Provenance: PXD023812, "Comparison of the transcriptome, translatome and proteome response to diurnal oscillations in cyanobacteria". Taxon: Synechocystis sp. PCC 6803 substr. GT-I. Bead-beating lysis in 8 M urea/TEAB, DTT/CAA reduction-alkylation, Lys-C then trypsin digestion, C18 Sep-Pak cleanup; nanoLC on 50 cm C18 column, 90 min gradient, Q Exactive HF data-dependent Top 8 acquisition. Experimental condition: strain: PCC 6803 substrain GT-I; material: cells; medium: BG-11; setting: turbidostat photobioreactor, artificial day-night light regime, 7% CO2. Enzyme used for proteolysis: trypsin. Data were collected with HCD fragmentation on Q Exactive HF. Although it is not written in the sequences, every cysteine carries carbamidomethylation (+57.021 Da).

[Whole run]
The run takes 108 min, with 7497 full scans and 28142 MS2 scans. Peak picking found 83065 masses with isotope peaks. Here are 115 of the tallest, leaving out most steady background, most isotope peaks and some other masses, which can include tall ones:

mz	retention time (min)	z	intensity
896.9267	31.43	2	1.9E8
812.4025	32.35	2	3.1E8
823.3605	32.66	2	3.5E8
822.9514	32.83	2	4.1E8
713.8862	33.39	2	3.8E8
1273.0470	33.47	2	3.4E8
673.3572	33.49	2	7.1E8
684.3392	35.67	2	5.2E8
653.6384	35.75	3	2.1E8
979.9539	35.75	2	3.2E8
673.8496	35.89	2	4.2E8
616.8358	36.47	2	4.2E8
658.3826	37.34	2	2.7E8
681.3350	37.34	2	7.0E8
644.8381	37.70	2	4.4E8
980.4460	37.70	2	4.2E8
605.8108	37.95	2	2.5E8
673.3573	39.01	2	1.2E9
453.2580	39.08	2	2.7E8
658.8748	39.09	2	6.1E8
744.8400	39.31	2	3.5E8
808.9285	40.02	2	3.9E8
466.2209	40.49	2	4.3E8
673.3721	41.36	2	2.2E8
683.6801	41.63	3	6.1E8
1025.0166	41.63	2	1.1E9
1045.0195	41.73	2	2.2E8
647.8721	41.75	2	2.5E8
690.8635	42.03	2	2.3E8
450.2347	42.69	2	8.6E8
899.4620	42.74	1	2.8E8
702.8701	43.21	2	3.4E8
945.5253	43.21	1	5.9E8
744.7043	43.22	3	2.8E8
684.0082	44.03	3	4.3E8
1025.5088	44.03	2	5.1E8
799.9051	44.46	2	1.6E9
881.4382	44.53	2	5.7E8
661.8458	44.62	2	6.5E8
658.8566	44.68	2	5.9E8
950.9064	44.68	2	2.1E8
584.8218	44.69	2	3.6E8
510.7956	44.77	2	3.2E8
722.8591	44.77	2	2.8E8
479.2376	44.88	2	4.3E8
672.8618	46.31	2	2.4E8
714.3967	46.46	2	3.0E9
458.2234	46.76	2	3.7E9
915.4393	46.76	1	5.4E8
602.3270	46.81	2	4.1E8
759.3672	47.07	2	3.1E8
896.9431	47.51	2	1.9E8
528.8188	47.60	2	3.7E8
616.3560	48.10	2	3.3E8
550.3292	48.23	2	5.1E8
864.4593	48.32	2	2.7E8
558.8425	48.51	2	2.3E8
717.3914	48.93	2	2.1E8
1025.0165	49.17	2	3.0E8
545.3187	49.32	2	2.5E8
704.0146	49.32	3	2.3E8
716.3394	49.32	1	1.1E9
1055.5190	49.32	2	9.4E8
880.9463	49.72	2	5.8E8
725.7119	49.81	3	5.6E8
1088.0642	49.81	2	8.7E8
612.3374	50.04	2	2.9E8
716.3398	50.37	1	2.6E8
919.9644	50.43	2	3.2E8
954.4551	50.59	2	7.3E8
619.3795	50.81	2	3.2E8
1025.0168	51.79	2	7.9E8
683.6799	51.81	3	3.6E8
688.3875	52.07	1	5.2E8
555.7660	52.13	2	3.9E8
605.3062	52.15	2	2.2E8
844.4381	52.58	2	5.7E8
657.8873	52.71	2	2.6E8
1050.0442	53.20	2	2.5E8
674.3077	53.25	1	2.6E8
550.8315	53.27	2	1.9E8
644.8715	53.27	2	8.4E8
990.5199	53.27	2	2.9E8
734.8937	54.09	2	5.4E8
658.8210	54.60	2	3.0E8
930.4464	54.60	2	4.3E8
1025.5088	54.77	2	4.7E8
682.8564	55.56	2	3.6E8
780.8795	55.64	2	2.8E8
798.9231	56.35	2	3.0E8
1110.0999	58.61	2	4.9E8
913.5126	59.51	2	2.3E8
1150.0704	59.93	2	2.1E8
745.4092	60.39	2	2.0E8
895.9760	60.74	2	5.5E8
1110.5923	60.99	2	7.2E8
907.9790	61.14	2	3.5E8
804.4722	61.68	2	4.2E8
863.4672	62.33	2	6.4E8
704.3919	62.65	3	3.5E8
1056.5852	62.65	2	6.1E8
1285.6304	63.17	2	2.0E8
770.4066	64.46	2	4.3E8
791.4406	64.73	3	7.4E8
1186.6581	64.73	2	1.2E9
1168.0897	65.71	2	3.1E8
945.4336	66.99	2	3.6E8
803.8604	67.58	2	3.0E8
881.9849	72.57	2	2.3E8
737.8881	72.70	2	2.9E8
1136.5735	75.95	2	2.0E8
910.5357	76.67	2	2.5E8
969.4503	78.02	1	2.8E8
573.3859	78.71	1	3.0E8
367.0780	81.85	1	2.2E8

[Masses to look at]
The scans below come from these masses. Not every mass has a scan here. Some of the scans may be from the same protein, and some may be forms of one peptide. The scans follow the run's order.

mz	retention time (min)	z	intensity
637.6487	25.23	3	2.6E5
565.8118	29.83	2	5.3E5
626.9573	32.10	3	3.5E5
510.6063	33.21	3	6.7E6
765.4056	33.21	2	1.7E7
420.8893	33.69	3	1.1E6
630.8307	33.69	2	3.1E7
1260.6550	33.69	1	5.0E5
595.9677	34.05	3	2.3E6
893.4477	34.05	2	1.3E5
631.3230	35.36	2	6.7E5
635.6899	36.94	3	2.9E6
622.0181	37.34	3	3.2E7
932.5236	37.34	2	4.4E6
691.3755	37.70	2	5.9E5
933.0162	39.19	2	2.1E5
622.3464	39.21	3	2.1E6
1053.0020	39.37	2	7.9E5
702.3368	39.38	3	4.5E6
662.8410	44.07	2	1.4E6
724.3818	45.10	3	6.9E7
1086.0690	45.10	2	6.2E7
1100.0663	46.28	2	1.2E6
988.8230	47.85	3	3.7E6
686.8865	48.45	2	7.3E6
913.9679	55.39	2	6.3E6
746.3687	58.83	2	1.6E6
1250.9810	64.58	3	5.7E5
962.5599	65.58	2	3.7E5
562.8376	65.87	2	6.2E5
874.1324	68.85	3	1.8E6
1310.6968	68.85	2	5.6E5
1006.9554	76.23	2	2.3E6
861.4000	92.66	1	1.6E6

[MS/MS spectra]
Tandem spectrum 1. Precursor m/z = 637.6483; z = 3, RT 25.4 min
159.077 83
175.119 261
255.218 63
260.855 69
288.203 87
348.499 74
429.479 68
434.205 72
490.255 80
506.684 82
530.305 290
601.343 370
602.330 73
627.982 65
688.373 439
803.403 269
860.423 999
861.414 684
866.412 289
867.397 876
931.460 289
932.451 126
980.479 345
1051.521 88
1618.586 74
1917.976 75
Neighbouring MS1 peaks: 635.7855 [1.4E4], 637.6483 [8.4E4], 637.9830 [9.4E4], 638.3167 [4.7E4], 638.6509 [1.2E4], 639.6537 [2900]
Matches:
#1 SAVAHQTGN(deam)LAGDSANQLR (likely)
#2 SAVAHQ(deam)TGNLAGDSANQLR (unlikely)
These differ only in where the modification sits.
Labelled peaks (top candidate): b2 at 159.077, y1 at 175.119, y2 at 288.203, b9 2+ at 434.205, y4 at 530.305, y5 at 601.343, y6 at 688.373, y7 at 803.403, y8 at 860.423, b9 at 867.397, y9 at 931.460, b10 at 980.479, b11 at 1051.521

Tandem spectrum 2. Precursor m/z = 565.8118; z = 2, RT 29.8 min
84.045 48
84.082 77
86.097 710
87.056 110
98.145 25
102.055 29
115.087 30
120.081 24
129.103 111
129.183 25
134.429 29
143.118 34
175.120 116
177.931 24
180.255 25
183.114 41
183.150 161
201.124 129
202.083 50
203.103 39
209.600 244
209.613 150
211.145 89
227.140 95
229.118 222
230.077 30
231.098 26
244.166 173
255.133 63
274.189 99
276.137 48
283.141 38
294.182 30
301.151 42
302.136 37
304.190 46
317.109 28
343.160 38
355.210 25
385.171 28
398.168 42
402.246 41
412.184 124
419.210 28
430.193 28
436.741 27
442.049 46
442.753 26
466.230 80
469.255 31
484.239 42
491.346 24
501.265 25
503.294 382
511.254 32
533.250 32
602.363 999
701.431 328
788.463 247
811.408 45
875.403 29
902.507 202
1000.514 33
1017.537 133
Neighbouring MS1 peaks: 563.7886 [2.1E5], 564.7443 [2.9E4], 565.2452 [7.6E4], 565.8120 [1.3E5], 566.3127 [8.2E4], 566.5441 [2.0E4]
Matches:
#1 LDNSVVTQVR (confident)
Labelled peaks: imm. Q-NH3 at 84.045, imm. L/I at 86.097, imm. N at 87.056, y1 at 175.120, a2 at 201.124, internal NS at 202.083, b2 at 229.118, internal DN at 230.077, y2 at 274.189, internal NSV-H2O at 283.141, internal NSV at 301.151, internal DNS at 317.109, b3 at 343.160, y3 at 402.246, b4-H2O at 412.184, b4 at 430.193, y8-H2O 2+ at 442.753, y4 at 503.294, b5-H2O at 511.254, y5 at 602.363, y6 at 701.431, y7 at 788.463, y8 at 902.507, y9-NH3 at 1000.514, y9 at 1017.537

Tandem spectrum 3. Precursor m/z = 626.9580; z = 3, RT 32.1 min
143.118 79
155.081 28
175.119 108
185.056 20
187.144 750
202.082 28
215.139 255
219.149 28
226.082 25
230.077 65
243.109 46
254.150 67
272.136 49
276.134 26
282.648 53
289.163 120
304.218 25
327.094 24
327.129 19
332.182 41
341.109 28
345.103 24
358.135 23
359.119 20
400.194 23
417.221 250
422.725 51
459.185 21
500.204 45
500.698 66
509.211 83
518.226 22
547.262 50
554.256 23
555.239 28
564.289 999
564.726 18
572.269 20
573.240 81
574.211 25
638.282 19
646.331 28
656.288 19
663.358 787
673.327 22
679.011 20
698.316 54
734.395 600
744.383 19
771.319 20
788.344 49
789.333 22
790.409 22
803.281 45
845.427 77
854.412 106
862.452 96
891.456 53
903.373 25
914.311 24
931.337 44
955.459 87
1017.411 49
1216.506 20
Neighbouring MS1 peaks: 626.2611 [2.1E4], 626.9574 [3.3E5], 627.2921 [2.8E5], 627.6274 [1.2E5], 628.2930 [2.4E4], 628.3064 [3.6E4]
Matches:
#1 TLN(deam)NQTDN(deam)NQAVFQNR (possible)
#2 TLNN(deam)QTDN(deam)NQAVFQNR (unlikely)
#3 TLN(deam)NQTDNN(deam)QAVFQNR (unlikely)
#4 TLNN(deam)QTDNN(deam)QAVFQNR (unlikely)
These differ only in where the modification sits.
Labelled peaks (top candidate): y1 at 175.119, a2 at 187.144, internal N(deam)N-CO at 202.082, b2 at 215.139, internal N(deam)N at 230.077, internal NQ at 243.109, y2-NH3 at 272.136, internal FQ at 276.134, y4 2+ at 282.648, y2 at 289.163, y5 2+ at 332.182, internal DN(deam)N at 345.103, internal N(deam)NQ at 358.135, y3-NH3 at 400.194, y3 at 417.221, internal N(deam)NQT at 459.185, y4-NH3 at 547.262, b5-H2O at 554.256, b5-NH3 at 555.239, y4 at 564.289, b5 at 572.269, y5-NH3 at 646.331, b6-NH3 at 656.288, y5 at 663.358, y6 at 734.395, b7-NH3 at 771.319, b7 at 788.344, y7-NH3 at 845.427, y7 at 862.452, b8 at 903.373, b9 at 1017.411, b11 at 1216.506

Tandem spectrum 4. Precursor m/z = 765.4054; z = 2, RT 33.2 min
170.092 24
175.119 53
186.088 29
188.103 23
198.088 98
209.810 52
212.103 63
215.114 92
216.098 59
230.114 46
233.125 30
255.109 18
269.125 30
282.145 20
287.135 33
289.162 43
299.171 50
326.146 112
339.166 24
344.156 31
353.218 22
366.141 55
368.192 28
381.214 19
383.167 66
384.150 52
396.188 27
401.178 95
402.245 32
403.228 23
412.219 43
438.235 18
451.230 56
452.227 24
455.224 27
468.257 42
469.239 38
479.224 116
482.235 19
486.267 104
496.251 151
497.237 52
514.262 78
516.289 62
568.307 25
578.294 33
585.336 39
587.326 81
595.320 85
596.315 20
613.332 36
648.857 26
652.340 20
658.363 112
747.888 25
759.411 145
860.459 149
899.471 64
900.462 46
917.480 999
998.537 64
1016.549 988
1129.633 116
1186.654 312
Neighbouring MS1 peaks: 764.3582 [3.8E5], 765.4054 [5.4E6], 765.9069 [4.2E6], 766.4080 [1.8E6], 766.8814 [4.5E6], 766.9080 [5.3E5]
Matches:
#1 GGTQGIVGTTAANLNR (confident)
Labelled peaks: y1 at 175.119, internal QG at 186.088, a3 at 188.103, b3-H2O at 198.088, internal TQ-H2O at 212.103, b3 at 216.098, internal TQ at 230.114, internal GTQ-H2O at 269.125, internal GTQ at 287.135, y2 at 289.162, internal QGI at 299.171, b4-H2O at 326.146, b4 at 344.156, b5-H2O at 383.167, b5-NH3 at 384.150, b5 at 401.178, y3 at 402.245, a6 at 486.267, b6-H2O at 496.251, b6-NH3 at 497.237, b6 at 514.262, y4 at 516.289, a7 at 585.336, y5 at 587.326, b7-H2O at 595.320, b7 at 613.332, y13-H2O 2+ at 648.857, b8-H2O at 652.340, y6 at 658.363, y7 at 759.411, y8 at 860.459, y9-H2O at 899.471, y9-NH3 at 900.462, y9 at 917.480, y10-H2O at 998.537, y10 at 1016.549, y11 at 1129.633, y12 at 1186.654

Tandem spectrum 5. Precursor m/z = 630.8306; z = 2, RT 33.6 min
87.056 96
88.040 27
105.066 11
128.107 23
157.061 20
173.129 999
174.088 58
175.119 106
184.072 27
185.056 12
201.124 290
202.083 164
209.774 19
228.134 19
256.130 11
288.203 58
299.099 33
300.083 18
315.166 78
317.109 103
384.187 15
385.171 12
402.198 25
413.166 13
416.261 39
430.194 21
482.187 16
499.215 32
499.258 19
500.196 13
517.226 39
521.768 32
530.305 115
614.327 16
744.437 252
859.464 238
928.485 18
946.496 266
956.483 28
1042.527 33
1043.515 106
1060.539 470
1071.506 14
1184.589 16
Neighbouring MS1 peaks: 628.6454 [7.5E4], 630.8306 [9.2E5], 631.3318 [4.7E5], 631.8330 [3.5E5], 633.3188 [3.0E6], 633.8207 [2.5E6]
Matches:
#1 SINSDITNQIR (confident)
Labelled peaks: imm. N at 87.056, imm. D at 88.040, a2 at 173.129, internal NS-CO at 174.088, y1 at 175.119, internal NS-H2O at 184.072, b2 at 201.124, internal NS at 202.083, internal IN at 228.134, y2 at 288.203, internal NSD-H2O at 299.099, b3 at 315.166, internal NSD at 317.109, b4-H2O at 384.187, b4-NH3 at 385.171, b4 at 402.198, y3 at 416.261, internal INSD at 430.194, b5-H2O at 499.215, b5-NH3 at 500.196, b5 at 517.226, y9-H2O 2+ at 521.768, y4 at 530.305, y5-NH3 at 614.327, y6 at 744.437, y7 at 859.464, y8-H2O at 928.485, y8 at 946.496, y9-H2O at 1042.527, y9-NH3 at 1043.515, y9 at 1060.539

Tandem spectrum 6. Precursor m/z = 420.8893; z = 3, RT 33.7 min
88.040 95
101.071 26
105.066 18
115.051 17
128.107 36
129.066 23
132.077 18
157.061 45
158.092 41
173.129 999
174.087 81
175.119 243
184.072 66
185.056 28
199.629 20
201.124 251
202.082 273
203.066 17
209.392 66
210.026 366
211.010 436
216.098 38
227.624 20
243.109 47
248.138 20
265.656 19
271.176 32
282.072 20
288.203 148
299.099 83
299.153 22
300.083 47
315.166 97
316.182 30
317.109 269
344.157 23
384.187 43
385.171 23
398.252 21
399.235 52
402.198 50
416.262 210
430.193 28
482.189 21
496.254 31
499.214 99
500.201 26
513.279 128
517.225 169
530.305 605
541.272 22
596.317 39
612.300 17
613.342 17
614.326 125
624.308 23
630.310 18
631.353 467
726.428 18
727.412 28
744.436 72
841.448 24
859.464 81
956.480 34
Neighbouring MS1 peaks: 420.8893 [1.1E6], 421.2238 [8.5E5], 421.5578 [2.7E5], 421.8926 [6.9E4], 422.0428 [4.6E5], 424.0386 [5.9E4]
The same neutral mass as scan 5, in a different charge state and at about the same time. The peaks in common include that scan's b4, b5, y1, y2, y3, y4, y6 and y7.
Matches:
#1 SINSDITNQIR (confident)
Labelled peaks: imm. D at 88.040, imm. Q at 101.071, y1-NH3 at 158.092, a2 at 173.129, internal NS-CO at 174.087, y1 at 175.119, internal NS-H2O at 184.072, internal SD-H2O at 185.056, b2 at 201.124, internal NS at 202.082, internal SD at 203.066, internal TN at 216.098, internal NQ at 243.109, y4 2+ at 265.656, y2-NH3 at 271.176, y2 at 288.203, internal NSD-H2O at 299.099, b3 at 315.166, y5 2+ at 316.182, internal NSD at 317.109, internal TNQ at 344.157, b4-H2O at 384.187, b4-NH3 at 385.171, y3-H2O at 398.252, y3-NH3 at 399.235, b4 at 402.198, y3 at 416.262, internal INSD at 430.193, b5-H2O at 499.214, b5-NH3 at 500.201, y4-NH3 at 513.279, b5 at 517.225, y4 at 530.305, b6-H2O at 612.300, y5-H2O at 613.342, y5-NH3 at 614.326, b6 at 630.310, y5 at 631.353, y6-H2O at 726.428, y6-NH3 at 727.412, y6 at 744.436, y7-H2O at 841.448, y7 at 859.464

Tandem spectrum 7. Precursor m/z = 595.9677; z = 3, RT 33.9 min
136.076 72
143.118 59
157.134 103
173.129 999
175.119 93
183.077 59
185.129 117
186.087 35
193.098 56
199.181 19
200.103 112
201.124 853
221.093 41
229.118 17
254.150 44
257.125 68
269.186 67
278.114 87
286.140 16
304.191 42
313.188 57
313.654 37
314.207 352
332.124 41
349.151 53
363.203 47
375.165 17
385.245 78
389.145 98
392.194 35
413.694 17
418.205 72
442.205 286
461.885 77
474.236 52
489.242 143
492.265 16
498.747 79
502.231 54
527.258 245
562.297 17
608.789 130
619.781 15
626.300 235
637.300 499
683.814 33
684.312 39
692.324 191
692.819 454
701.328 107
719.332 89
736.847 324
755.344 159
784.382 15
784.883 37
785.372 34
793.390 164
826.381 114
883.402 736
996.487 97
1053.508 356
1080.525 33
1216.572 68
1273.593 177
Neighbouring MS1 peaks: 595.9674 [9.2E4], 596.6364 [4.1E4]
Matches:
#1 SLLAQGYGIGAEHANER (confident)
Labelled peaks: imm. Y at 136.076, internal LA-CO at 157.134, a2 at 173.129, y1 at 175.119, internal LA at 185.129, internal QG at 186.087, internal GY-CO at 193.098, internal AQ at 200.103, b2 at 201.124, internal GY at 221.093, internal AQG at 257.125, internal GYG at 278.114, internal LAQ at 313.188, y5 2+ at 313.654, b3 at 314.207, internal QGY at 349.151, b4 at 385.245, y7 2+ at 413.694, y3 at 418.205, y8 2+ at 442.205, y4 at 489.242, y9 2+ at 498.747, y10 2+ at 527.258, y11 2+ at 608.789, y5 at 626.300, y12 2+ at 637.300, y13-H2O 2+ at 692.324, y13-NH3 2+ at 692.819, y13 2+ at 701.328, y14 2+ at 736.847, y6 at 755.344, y15-H2O 2+ at 784.382, y15-NH3 2+ at 784.883, y15 2+ at 793.390, y7 at 826.381, y8 at 883.402, y9 at 996.487, y10 at 1053.508, y11 at 1216.572, y12 at 1273.593

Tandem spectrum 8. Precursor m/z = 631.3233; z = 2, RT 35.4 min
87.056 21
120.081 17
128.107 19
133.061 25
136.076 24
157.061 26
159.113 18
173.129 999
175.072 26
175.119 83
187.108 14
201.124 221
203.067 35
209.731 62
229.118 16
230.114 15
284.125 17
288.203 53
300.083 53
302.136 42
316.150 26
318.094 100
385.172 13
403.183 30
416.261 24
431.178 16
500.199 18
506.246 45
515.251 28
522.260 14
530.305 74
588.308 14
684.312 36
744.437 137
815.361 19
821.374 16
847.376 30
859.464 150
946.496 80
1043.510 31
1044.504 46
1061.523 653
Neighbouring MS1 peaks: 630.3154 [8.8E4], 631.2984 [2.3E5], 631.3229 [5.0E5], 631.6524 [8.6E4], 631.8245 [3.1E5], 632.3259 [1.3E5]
Compared with scan 5, this peptide measures about 0.99 Da heavier. Recurring here: that scan's b2, y1, y2, y3, y4, y6, y7 and y8. Moved by the same mass: scan 5's b3 to 316.150, b4 to 403.183, y9 to 1061.523.
Matches:
#1 SIN(deam)SDITNQIR (confident)
Labelled peaks: imm. N at 87.056, a2 at 173.129, internal N(deam)S-CO at 175.072, y1 at 175.119, b2 at 201.124, internal N(deam)S at 203.067, internal IN(deam) at 229.118, y2 at 288.203, internal N(deam)SD-H2O at 300.083, b3 at 316.150, internal N(deam)SD at 318.094, b4-H2O at 385.172, b4 at 403.183, y3 at 416.261, internal IN(deam)SD at 431.178, b5-H2O at 500.199, y9-H2O 2+ at 522.260, y4 at 530.305, y6 at 744.437, y7 at 859.464, y8 at 946.496, y9-H2O at 1043.510, y9-NH3 at 1044.504, y9 at 1061.523

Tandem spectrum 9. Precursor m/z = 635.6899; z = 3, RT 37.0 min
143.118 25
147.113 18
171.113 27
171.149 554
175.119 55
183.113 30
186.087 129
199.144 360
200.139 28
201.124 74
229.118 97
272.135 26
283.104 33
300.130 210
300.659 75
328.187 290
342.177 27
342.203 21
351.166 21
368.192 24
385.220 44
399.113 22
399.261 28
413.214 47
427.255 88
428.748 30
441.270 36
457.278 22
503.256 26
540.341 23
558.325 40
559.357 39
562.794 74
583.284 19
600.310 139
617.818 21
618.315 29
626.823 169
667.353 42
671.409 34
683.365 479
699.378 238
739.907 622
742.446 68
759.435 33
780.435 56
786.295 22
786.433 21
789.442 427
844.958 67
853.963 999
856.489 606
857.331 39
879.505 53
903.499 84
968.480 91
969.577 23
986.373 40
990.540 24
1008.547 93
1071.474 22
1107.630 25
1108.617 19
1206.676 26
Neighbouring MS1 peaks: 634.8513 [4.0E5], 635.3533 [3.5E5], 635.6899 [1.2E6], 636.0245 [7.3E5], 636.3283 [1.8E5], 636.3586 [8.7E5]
Matches:
#1 VVEVIIQRPGDVPGSPSR (confident)
Labelled peaks: a2 at 171.149, y1 at 175.119, b2 at 199.144, internal VE-CO at 201.124, internal VE at 229.118, y6 2+ at 300.659, b3 at 328.187, y3-NH3 at 342.177, internal EVI at 342.203, a4 at 399.261, b4 at 427.255, internal VEVI at 441.270, y5 at 503.256, b5 at 540.341, y11 2+ at 562.794, y6-NH3 at 583.284, y6 at 600.310, y12-H2O 2+ at 617.818, y12-NH3 2+ at 618.315, y12 2+ at 626.823, y13 2+ at 683.365, y7 at 699.378, y14 2+ at 739.907, y15-H2O 2+ at 780.435, y15 2+ at 789.442, y16-H2O 2+ at 844.958, y16 2+ at 853.963, y17 2+ at 903.499, y10 at 968.480, b11 at 1206.676
Apparently also in the isolation window: EGDDIAITGPVGK (2+, m/z 636.33): y1 at 147.113, y5 at 457.278, y6 at 558.325, y7 at 671.409, y8 at 742.446

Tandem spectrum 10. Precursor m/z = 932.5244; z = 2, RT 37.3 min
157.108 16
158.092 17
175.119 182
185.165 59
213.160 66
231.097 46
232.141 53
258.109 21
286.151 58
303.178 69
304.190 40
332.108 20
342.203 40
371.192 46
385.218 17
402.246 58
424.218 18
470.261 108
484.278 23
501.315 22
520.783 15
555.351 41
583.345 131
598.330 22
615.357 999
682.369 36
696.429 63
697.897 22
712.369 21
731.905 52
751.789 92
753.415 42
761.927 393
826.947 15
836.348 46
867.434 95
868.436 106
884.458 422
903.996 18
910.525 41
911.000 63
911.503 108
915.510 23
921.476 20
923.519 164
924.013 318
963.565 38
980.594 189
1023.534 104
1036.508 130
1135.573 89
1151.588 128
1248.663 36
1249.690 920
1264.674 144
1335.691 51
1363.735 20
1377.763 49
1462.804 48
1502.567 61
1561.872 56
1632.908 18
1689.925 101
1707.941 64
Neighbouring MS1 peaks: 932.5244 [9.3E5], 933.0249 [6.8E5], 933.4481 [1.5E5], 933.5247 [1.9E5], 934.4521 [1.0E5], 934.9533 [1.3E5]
Matches:
#1 VLEQIIQRPGDNVVAGR (confident)
Labelled peaks: y1-H2O at 157.108, y1-NH3 at 158.092, y1 at 175.119, a2 at 185.165, b2 at 213.160, y2 at 232.141, internal EQ at 258.109, y3-NH3 at 286.151, y3 at 303.178, b3 at 342.203, internal LEQ at 371.192, y4-NH3 at 385.218, y4 at 402.246, b4 at 470.261, internal LEQI at 484.278, y5 at 501.315, y10 2+ at 520.783, a5 at 555.351, b5 at 583.345, y6-NH3 at 598.330, y6 at 615.357, b12 2+ at 682.369, b6 at 696.429, y13 2+ at 697.897, y7-H2O at 712.369, b13 2+ at 731.905, y14-NH3 2+ at 753.415, y14 2+ at 761.927, y9-NH3 at 867.434, y9 at 884.458, precursor-H2O 2+ at 923.519, precursor-NH3 2+ at 924.013, b8-NH3 at 963.565, b8 at 980.594, y10-NH3 at 1023.534, y11-NH3 at 1151.588, b11 at 1249.690, y12-NH3 at 1264.674, b12 at 1363.735, y13-NH3 at 1377.763, b13 at 1462.804, b14 at 1561.872, b15 at 1632.908, b16 at 1689.925

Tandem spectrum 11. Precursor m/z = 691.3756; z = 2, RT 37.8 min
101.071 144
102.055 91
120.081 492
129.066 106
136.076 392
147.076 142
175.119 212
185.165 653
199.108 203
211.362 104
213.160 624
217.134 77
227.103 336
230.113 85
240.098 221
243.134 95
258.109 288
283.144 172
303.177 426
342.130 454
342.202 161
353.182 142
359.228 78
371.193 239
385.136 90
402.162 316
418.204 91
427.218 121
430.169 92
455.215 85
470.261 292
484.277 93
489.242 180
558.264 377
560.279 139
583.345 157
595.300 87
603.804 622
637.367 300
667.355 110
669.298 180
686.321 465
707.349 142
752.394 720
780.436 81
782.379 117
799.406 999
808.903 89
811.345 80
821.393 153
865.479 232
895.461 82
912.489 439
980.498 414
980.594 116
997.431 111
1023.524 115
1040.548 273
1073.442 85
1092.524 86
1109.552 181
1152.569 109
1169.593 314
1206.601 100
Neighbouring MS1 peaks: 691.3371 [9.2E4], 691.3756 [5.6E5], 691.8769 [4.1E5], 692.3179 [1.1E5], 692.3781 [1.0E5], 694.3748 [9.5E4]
Against scan 10, the neutral mass is about 482.30 Da lighter. Shared peaks include scan 10's b2, b3, b4, b5 and b8. Moved by the same mass: that scan's y9 to 402.162 (y4 here).
Matches:
#1 VLEQIIQRPGDN (confident)
Labelled peaks: imm. Q at 101.071, imm. E at 102.055, a2 at 185.165, b2 at 213.160, b3 at 342.202, internal LEQ-H2O at 353.182, internal LEQ at 371.193, y4-NH3 at 385.136, y4 at 402.162, b4 at 470.261, internal LEQI at 484.277, y5 at 558.264, b5 at 583.345, y6-NH3 at 669.298, y6 at 686.321, y7-NH3 at 782.379, y7 at 799.406, y8-NH3 at 895.461, y8 at 912.489, b8 at 980.594, y9-NH3 at 1023.524, y9 at 1040.548, y10-NH3 at 1152.569, y10 at 1169.593

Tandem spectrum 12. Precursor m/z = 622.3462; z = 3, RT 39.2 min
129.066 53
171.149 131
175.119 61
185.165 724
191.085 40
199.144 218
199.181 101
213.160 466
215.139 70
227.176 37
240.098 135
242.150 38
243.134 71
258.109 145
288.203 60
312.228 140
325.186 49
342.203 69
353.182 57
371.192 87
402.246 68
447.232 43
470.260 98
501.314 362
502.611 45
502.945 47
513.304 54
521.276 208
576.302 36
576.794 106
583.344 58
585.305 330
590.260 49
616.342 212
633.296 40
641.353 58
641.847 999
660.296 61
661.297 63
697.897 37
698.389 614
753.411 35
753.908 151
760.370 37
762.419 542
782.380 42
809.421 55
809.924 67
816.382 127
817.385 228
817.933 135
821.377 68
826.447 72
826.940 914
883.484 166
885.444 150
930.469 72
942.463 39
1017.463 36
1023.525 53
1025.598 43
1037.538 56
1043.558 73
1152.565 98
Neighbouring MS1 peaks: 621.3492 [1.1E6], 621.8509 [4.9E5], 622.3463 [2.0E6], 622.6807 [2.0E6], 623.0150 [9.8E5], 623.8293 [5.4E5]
Compared with scan 10, this peptide measures about 0.98 Da heavier. Recurring here: that scan's b2, b3, b4, b5, y1, y4 and y5. Moved by the same mass, divided by the ion's charge: scan 10's y6 to 616.342, y9 to 885.444, y10 2+ to 521.276, y13 2+ to 698.389, y14 2+ to 762.419.
Matches:
#1 VLEQIIQRPGDN(deam)VVAGR (confident)
Labelled peaks: internal AG at 129.066, internal VV-CO at 171.149, y1 at 175.119, a2 at 185.165, internal VV at 199.144, internal II-CO at 199.181, b2 at 213.160, internal LE-CO at 215.139, internal II at 227.176, internal EQ-H2O at 240.098, internal QI at 242.150, internal LE at 243.134, internal EQ at 258.109, b3 at 342.203, internal LEQ-H2O at 353.182, internal LEQ at 371.192, y4 at 402.246, b4 at 470.260, y5 at 501.314, y10 2+ at 521.276, y11-H2O 2+ at 576.302, y11-NH3 2+ at 576.794, b5 at 583.344, y11 2+ at 585.305, y6 at 616.342, y12 2+ at 641.847, y13 2+ at 698.389, y14-H2O 2+ at 753.411, y14-NH3 2+ at 753.908, y14 2+ at 762.419, y15-H2O 2+ at 817.933, y15 2+ at 826.940, y16 2+ at 883.484, y9 at 885.444, y10-H2O at 1023.525

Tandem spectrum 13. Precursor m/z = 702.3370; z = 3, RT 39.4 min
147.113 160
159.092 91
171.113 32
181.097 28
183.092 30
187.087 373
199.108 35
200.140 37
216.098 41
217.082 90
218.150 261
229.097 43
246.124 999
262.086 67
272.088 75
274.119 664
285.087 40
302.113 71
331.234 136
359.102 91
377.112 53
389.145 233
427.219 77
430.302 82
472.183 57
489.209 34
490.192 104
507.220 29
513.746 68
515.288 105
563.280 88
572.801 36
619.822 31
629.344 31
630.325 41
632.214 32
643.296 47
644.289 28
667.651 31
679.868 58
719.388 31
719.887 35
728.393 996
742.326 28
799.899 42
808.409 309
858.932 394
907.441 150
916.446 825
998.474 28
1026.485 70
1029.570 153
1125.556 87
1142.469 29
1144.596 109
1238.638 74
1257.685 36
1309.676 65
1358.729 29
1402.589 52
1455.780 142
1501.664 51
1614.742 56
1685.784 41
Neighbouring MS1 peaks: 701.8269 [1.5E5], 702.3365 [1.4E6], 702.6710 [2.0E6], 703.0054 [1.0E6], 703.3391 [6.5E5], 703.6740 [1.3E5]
Matches:
#1 SWDTCPTIDGGREAEVLAK (confident)
Labelled peaks: y1 at 147.113, imm. W at 159.092, internal PT-CO at 171.113, internal PT-H2O at 181.097, internal PT at 199.108, y2-H2O at 200.140, internal DT at 217.082, y2 at 218.150, a2 at 246.124, internal TC at 262.086, b2 at 274.119, internal WD at 302.113, y3 at 331.234, internal DTC-H2O at 359.102, internal DTC at 377.112, b3 at 389.145, internal PTID at 427.219, y4 at 430.302, b4-H2O at 472.183, b4 at 490.192, y10 2+ at 515.288, y11 2+ at 572.801, y12 2+ at 629.344, b5-H2O at 632.214, y13 2+ at 679.868, y14-H2O 2+ at 719.388, y14-NH3 2+ at 719.887, y14 2+ at 728.393, y15-NH3 2+ at 799.899, y15 2+ at 808.409, y16 2+ at 858.932, y17-H2O 2+ at 907.441, y17 2+ at 916.446, y10 at 1029.570, y11 at 1144.596, y12 at 1257.685, y13 at 1358.729, y14 at 1455.780

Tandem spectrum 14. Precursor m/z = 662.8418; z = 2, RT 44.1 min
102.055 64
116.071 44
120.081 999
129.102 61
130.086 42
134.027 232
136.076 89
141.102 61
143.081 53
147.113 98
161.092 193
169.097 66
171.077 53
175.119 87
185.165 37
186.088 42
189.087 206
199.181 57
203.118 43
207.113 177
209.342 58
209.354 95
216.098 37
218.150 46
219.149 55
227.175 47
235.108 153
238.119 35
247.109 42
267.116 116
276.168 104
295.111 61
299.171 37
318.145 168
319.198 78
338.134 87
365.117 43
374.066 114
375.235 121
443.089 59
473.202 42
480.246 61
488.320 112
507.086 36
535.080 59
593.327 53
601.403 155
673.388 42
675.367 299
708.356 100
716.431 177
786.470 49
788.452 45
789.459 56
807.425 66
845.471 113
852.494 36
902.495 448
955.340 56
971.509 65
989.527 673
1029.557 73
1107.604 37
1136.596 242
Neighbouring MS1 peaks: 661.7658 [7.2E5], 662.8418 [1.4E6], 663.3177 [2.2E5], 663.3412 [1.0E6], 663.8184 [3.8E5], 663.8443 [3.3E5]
Matches:
#1 TSFSGEDLLVTR (confident)
Labelled peaks: imm. E at 102.055, imm. F at 120.081, a2 at 161.092, b2-H2O at 171.077, y1 at 175.119, b2 at 189.087, internal LL-CO at 199.181, internal SF-CO at 207.113, internal LL at 227.175, internal SF at 235.108, y2 at 276.168, b3-H2O at 318.145, y3 at 375.235, y4 at 488.320, y5 at 601.403, y6 at 716.431, y7 at 845.471, y8 at 902.495, y9-H2O at 971.509, y9 at 989.527, y10 at 1136.596

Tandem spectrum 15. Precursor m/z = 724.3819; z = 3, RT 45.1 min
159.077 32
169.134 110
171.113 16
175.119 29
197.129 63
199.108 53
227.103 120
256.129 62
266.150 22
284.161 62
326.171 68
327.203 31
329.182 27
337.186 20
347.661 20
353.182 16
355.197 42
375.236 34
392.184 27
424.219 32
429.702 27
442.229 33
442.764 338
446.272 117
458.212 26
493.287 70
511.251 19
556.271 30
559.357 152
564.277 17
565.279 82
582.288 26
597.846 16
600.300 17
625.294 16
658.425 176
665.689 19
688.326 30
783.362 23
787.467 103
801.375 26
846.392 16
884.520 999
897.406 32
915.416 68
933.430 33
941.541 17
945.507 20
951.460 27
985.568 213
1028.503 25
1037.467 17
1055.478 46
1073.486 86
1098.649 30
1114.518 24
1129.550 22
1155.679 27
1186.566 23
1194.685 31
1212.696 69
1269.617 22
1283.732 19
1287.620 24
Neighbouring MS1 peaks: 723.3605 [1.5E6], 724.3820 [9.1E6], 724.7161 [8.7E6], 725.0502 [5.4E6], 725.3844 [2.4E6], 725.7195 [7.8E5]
Matches:
#1 SAPVSSAGGSSAGGLTPEVIATVR (confident)
Labelled peaks: b2 at 159.077, internal PV-CO at 169.134, internal GL at 171.113, y1 at 175.119, internal PV at 197.129, internal TP at 199.108, internal PE at 227.103, b3 at 256.129, internal PVS-H2O at 266.150, internal PVS at 284.161, internal PEV at 326.171, a4 at 327.203, internal GGLT at 329.182, b4-H2O at 337.186, b4 at 355.197, y3 at 375.236, b5-H2O at 424.219, b5 at 442.229, y8 2+ at 442.764, y4 at 446.272, y9 2+ at 493.287, b6-H2O at 511.251, y5 at 559.357, b7-H2O at 582.288, y12-H2O 2+ at 597.846, b7 at 600.300, y6 at 658.425, b10-H2O at 783.362, y7 at 787.467, b10 at 801.375, y8 at 884.520, y9 at 985.568, b14-H2O at 1055.478, b14 at 1073.486, y10 at 1098.649, y11 at 1155.679, b15 at 1186.566, y12-H2O at 1194.685, y12 at 1212.696, b16-H2O at 1269.617, y13 at 1283.732, b16 at 1287.620

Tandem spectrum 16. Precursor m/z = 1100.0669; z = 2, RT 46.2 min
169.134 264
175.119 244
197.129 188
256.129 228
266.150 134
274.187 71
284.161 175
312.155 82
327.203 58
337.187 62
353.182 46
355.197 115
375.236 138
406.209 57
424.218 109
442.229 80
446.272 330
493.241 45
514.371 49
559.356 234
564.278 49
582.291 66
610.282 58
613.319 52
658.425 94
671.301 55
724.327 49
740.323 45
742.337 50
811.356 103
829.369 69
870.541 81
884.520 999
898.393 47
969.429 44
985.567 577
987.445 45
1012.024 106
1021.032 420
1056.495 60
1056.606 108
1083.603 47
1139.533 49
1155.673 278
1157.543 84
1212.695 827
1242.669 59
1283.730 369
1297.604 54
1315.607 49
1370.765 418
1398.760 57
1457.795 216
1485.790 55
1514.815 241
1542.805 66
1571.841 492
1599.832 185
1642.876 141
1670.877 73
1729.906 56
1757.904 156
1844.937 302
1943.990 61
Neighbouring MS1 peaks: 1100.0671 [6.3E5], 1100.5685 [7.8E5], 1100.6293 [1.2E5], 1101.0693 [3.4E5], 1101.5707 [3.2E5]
Compared with scan 15, the neutral mass is about 28.00 Da heavier. Recurring here: that scan's y4, y5, y6, y8, y9, y11, y12 and y13. Moved by the same mass: scan 15's b10 to 829.369, b16 to 1315.607.
Matches:
#1 SAPVSS(fo)AGGSSAGGLTPEVIATVR (probable)
Labelled peaks: internal PV-CO at 169.134, y1 at 175.119, internal PV at 197.129, b3 at 256.129, internal PVS-H2O at 266.150, y2 at 274.187, internal PVS at 284.161, a4 at 327.203, b4-H2O at 337.187, b4 at 355.197, y3 at 375.236, b5-H2O at 424.218, b5 at 442.229, y4 at 446.272, y5 at 559.356, b7-H2O at 610.282, y6 at 658.425, b9-H2O at 724.327, b9 at 742.337, b10-H2O at 811.356, b10 at 829.369, y8 at 884.520, b11-H2O at 898.393, b12-H2O at 969.429, y9 at 985.567, b12 at 987.445, y22-H2O 2+ at 1012.024, y22 2+ at 1021.032, y11 at 1155.673, y12 at 1212.695, y13 at 1283.730, b16-H2O at 1297.604, b16 at 1315.607, y14 at 1370.765, y15 at 1457.795, y16 at 1514.815, y17 at 1571.841, y18 at 1642.876, y19 at 1757.904, y20 at 1844.937, y21 at 1943.990

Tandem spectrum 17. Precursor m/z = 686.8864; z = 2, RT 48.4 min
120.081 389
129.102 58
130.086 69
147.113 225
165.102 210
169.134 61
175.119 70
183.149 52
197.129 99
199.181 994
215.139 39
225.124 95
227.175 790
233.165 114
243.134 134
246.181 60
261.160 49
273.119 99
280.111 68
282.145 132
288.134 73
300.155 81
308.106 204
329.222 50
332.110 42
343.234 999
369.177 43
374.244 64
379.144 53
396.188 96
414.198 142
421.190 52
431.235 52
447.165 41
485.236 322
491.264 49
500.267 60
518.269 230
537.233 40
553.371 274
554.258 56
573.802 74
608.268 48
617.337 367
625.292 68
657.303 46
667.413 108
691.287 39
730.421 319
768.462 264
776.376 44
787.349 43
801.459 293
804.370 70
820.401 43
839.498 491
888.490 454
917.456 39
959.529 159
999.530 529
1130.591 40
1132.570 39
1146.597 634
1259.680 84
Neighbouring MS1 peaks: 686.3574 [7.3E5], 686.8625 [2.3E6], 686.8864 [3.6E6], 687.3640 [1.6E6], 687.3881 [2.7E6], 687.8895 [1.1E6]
Matches:
#1 ILFCATNPIPVK (confident)
Labelled peaks: imm. F at 120.081, y1-H2O at 129.102, y1-NH3 at 130.086, y1 at 147.113, internal PV-CO at 169.134, internal PV at 197.129, a2 at 199.181, b2 at 227.175, internal LF-CO at 233.165, y2 at 246.181, internal LF at 261.160, internal FC-CO at 280.111, internal FC at 308.106, y3 at 343.234, b3 at 374.244, internal FCA at 379.144, internal LFC at 421.190, internal CATN at 447.165, y9-H2O 2+ at 491.264, y9 2+ at 500.267, y5 at 553.371, y10 2+ at 573.802, y6 at 667.413, y7 at 768.462, b7 at 820.401, y8 at 839.498, b8 at 917.456, y9 at 999.530, y10 at 1146.597, y11 at 1259.680

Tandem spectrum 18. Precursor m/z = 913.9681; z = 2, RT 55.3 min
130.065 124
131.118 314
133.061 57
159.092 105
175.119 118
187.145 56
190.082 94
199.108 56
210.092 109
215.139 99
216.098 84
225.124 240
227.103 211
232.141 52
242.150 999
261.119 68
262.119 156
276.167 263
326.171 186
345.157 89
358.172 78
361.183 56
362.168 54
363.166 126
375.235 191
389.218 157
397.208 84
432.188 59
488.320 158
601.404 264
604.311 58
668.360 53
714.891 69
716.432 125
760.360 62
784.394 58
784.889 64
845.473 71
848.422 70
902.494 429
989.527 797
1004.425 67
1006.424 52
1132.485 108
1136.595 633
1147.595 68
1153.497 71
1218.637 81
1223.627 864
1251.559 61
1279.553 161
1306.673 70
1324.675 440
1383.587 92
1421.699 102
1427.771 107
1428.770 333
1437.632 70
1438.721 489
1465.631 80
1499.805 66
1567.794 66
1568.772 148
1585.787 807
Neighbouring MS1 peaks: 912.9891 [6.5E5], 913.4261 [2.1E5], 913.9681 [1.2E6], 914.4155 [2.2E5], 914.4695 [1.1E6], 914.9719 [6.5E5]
Compared with scan 14, the neutral mass is about 502.25 Da heavier. Shared peaks include scan 14's y3, y4, y5, y6, y7, y8, y9 and y10.
Matches:
#1 LQFNTSFSGEDLLVTR (confident)
Labelled peaks: y1 at 175.119, internal NT at 216.098, b2-NH3 at 225.124, b2 at 242.150, internal FN at 262.119, y2 at 276.167, internal FNT-H2O at 345.157, internal FNT at 363.166, y3 at 375.235, b3 at 389.218, y4 at 488.320, y5 at 601.404, b5 at 604.311, y6 at 716.432, y14-H2O 2+ at 784.394, y14-NH3 2+ at 784.889, y7 at 845.473, y15-H2O 2+ at 848.422, y8 at 902.494, y9 at 989.527, y10 at 1136.595, y11 at 1223.627, y12-H2O at 1306.673, y12 at 1324.675, y13-NH3 at 1421.699, y13 at 1438.721, y14-NH3 at 1568.772, y14 at 1585.787

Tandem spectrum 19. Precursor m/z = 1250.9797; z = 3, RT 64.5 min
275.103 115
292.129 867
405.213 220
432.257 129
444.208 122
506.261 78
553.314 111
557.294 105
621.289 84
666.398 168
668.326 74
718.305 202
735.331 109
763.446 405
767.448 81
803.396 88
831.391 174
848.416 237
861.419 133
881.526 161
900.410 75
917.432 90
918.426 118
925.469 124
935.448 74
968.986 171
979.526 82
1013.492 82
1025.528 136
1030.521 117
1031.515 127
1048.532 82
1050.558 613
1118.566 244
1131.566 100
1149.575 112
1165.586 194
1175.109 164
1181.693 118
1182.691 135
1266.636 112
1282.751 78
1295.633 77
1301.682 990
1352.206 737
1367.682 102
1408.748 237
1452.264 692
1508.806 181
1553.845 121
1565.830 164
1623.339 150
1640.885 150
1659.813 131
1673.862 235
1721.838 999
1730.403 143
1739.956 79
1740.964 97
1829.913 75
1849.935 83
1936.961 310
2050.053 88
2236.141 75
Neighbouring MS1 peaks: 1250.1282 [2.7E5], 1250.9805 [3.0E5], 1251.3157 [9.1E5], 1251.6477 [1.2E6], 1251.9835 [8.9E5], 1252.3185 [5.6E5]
Matches:
#1 YQLTDNLSITPGVIWISKPEQTTN(deam)ATDAFIGTVR (confident)
Labelled peaks: b2-NH3 at 275.103, b2 at 292.129, b3 at 405.213, y4 at 432.257, internal LTDN at 444.208, b4 at 506.261, internal PGVIW at 553.314, b5 at 621.289, internal PGVIWI at 666.398, b6-NH3 at 718.305, b6 at 735.331, y7 at 763.446, b7-NH3 at 831.391, b7 at 848.416, y16 2+ at 861.419, b8-H2O at 917.432, b8-NH3 at 918.426, y17 2+ at 925.469, b8 at 935.448, y18 2+ at 968.986, y9 at 979.526, y19 2+ at 1025.528, b9-H2O at 1030.521, b9-NH3 at 1031.515, b9 at 1048.532, y10 at 1050.558, y20 2+ at 1118.566, b10-H2O at 1131.566, b10 at 1149.575, y11 at 1165.586, y21 2+ at 1175.109, y12 at 1266.636, y24 2+ at 1301.682, y25 2+ at 1352.206, y13 at 1367.682, y26 2+ at 1408.748, y27 2+ at 1452.264, y28 2+ at 1508.806, y29 2+ at 1565.830, y30 2+ at 1623.339, y31 2+ at 1673.862, y16 at 1721.838, y32 2+ at 1730.403, y17 at 1849.935, y18 at 1936.961, y19 at 2050.053, y20 at 2236.141

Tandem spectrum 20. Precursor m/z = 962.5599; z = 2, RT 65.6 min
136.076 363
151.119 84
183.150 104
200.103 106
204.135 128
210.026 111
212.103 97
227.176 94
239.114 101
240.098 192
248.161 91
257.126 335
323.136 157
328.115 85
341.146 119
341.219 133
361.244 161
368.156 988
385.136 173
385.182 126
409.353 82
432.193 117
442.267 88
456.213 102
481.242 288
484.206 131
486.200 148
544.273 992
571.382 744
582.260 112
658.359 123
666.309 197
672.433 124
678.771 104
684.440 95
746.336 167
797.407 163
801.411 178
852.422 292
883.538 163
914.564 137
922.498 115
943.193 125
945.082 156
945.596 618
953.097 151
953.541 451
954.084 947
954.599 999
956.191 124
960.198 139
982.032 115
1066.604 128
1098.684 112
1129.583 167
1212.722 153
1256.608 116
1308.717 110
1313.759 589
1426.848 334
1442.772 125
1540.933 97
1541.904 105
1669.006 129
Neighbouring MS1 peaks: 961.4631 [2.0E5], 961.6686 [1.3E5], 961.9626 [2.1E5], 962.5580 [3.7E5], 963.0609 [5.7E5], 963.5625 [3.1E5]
Matches:
#1 QQQLLTNLAELTPLLTK (confident)
Labelled peaks: b2-H2O at 239.114, b2-NH3 at 240.098, y2 at 248.161, b2 at 257.126, y3 at 361.244, b3-NH3 at 368.156, b3 at 385.182, internal LLTN at 442.267, b4-NH3 at 481.242, y5 at 571.382, y6 at 672.433, y8 at 914.564, b8-NH3 at 922.498, precursor-H2O 2+ at 953.541, y10 at 1098.684, y11 at 1212.722, y12 at 1313.759, y13 at 1426.848

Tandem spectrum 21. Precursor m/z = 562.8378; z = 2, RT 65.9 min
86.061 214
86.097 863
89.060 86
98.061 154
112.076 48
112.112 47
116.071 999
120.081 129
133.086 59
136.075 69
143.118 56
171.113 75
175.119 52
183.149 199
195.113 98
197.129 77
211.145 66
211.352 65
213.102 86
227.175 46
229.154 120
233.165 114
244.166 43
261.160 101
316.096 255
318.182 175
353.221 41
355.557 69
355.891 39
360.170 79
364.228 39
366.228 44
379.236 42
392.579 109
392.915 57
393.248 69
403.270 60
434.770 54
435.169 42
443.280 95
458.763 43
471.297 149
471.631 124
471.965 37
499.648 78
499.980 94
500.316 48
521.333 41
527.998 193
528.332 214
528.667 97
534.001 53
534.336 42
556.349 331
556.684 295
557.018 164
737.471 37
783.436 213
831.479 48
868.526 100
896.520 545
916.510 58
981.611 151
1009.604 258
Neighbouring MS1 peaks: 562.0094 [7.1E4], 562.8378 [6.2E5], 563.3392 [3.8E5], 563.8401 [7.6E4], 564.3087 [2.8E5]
Matches:
#1 DVLRDLALLP (probable)
Labelled peaks: imm. L/I at 86.097, y1-H2O at 98.061, y1 at 116.071, y2-H2O at 211.145, y2 at 229.154, b7 at 783.436, a8 at 868.526, b8 at 896.520, a9 at 981.611, b9 at 1009.604

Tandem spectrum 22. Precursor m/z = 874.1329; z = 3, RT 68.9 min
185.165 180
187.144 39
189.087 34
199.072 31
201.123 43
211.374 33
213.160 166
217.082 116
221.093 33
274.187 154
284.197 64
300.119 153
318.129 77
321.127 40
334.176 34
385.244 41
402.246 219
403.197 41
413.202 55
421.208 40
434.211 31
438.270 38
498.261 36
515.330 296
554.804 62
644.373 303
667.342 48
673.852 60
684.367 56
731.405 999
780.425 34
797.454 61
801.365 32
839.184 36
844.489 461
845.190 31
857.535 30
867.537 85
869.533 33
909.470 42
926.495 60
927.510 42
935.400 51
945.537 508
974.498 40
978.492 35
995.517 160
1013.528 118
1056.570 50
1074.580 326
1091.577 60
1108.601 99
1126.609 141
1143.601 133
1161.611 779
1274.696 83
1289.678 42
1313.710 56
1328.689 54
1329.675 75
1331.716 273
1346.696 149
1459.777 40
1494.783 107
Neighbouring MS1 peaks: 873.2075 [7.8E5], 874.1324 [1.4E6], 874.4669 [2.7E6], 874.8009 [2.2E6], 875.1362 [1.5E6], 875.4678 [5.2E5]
Matches:
#1 LVATANNLESLYGISETLSELQVR (confident)
Labelled peaks: a2 at 185.165, internal ES-CO at 189.087, internal ES-H2O at 199.072, internal SL at 201.123, b2 at 213.160, internal ES at 217.082, internal YG at 221.093, y2 at 274.187, b3 at 284.197, internal SET-H2O at 300.119, internal SET at 318.129, internal LYG at 334.176, b4 at 385.244, y3 at 402.246, internal SLYG at 421.208, b5-H2O at 438.270, y4 at 515.330, y5 at 644.373, b7-NH3 at 667.342, b7 at 684.367, y6 at 731.405, b8-NH3 at 780.425, b8 at 797.454, y7 at 844.489, b9-NH3 at 909.470, b9 at 926.495, y8 at 945.537, b10-H2O at 995.517, b10 at 1013.528, y9-H2O at 1056.570, y9 at 1074.580, b11-H2O at 1108.601, b11 at 1126.609, y10-H2O at 1143.601, y10 at 1161.611, y11 at 1274.696, b12 at 1289.678, y12-H2O at 1313.710, b13-H2O at 1328.689, b13-NH3 at 1329.675, y12 at 1331.716, b13 at 1346.696, b14 at 1459.777, y13 at 1494.783

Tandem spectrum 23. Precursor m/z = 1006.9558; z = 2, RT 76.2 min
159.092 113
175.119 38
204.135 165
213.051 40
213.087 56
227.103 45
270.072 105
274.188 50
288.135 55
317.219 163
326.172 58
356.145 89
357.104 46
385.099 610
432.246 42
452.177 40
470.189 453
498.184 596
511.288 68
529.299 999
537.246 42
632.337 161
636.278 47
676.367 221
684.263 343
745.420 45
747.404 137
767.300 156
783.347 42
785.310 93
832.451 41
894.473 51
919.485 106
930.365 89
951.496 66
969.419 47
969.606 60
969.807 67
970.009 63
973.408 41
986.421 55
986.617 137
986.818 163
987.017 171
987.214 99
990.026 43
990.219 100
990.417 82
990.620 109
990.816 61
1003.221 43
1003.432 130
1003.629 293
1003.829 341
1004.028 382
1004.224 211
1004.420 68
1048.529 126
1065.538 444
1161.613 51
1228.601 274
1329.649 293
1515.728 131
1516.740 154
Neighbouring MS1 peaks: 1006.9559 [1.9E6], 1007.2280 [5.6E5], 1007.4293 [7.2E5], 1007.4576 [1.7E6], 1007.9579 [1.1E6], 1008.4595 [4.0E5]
Matches:
#1 DN(-nh3)GDIWTYGGGFAFPDLGK (likely)
Labelled peaks: imm. W at 159.092, y2 at 204.135, b2 at 213.051, internal PD at 213.087, b3 at 270.072, internal WT at 288.135, y3 at 317.219, internal PDL at 326.172, a4 at 357.104, b4 at 385.099, y4 at 432.246, a5 at 470.189, b5 at 498.184, y5-H2O at 511.288, y5 at 529.299, y6 at 676.367, b6 at 684.263, y7 at 747.404, b7-H2O at 767.300, b7 at 785.310, y8 at 894.473, b8-H2O at 930.365, y9 at 951.496, y11 at 1065.538, y12 at 1228.601, y13 at 1329.649, y14 at 1515.728, y14 isotope at 1516.740

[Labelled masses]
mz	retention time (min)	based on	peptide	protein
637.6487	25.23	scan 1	SAVAHQTGN(deam)LAGDSANQLR (site uncertain)	ccmM
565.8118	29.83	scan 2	LDNSVVTQVR	ccmM
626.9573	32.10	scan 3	TLN(deam)NQTDN(deam)NQAVFQNR (site uncertain)	Slr1841 protein (P73409)
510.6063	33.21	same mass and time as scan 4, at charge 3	GGTQGIVGTTAANLNR	Slr1841 protein (P73409)
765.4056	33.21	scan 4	GGTQGIVGTTAANLNR	Slr1841 protein (P73409)
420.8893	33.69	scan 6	SINSDITNQIR	ccmM
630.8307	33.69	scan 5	SINSDITNQIR	ccmM
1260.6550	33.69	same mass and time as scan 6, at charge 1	SINSDITNQIR	ccmM
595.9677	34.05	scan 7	SLLAQGYGIGAEHANER	ccmM
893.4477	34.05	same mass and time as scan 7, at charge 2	SLLAQGYGIGAEHANER	ccmM
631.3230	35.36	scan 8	SIN(deam)SDITNQIR	ccmM
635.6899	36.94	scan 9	VVEVIIQRPGDVPGSPSR	ccmM
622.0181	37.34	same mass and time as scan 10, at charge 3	VLEQIIQRPGDNVVAGR	ccmM
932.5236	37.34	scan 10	VLEQIIQRPGDNVVAGR	ccmM
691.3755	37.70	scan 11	VLEQIIQRPGDN	ccmM
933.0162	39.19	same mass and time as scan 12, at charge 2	VLEQIIQRPGDN(deam)VVAGR	ccmM
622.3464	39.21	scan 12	VLEQIIQRPGDN(deam)VVAGR	ccmM
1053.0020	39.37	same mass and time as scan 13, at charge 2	SWDTCPTIDGGREAEVLAK	ccmM
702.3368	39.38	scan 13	SWDTCPTIDGGREAEVLAK	ccmM
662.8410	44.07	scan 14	TSFSGEDLLVTR	Slr1841 protein (P73409)
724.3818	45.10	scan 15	SAPVSSAGGSSAGGLTPEVIATVR	ccmM
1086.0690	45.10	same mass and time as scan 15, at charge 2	SAPVSSAGGSSAGGLTPEVIATVR	ccmM
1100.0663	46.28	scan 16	SAPVSS(fo)AGGSSAGGLTPEVIATVR	ccmM
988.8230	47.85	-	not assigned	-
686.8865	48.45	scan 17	ILFCATNPIPVK	dapA
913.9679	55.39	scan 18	LQFNTSFSGEDLLVTR	Slr1841 protein (P73409)
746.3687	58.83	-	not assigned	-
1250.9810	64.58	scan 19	YQLTDNLSITPGVIWISKPEQTTN(deam)ATDAFIGTVR	Slr1841 protein (P73409)
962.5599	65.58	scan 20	QQQLLTNLAELTPLLTK	smc
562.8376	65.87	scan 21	DVLRDLALLP	dapA
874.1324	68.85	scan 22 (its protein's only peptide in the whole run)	LVATANNLESLYGISETLSELQVR	cbiT (rests on one peptide)
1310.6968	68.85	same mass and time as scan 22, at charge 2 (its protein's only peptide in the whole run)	LVATANNLESLYGISETLSELQVR	cbiT (rests on one peptide)
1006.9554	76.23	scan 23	DN(-nh3)GDIWTYGGGFAFPDLGK (uncertain)	Slr1841 protein (P73409), if the peptide is right
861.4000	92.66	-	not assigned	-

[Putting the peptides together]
- Scans 1, 2, 5, 6, 7, 8, 9, 10, 11, 12, 13, 15 and 16: 9 peptides of Carboxysome assembly protein CcmM (ccmM, P72758). These scans cover residues 242-269, 319-336, 352-370, 464-487, 510-528, 554-570 and 603-612 of its 687 residues.
- Scans 3, 4, 14, 18 and 19: 5 peptides of Slr1841 protein (slr1841, P73409). These scans cover residues 189-204, 207-222, 438-453 and 592-625 of its 630 residues. Scan 23 may belong here too.
- Scans 17 and 21: 2 peptides of 4-hydroxy-tetrahydrodipicolinate synthase (dapA, Q55513). These scans cover residues 251-262 and 292-301 of its 301 residues.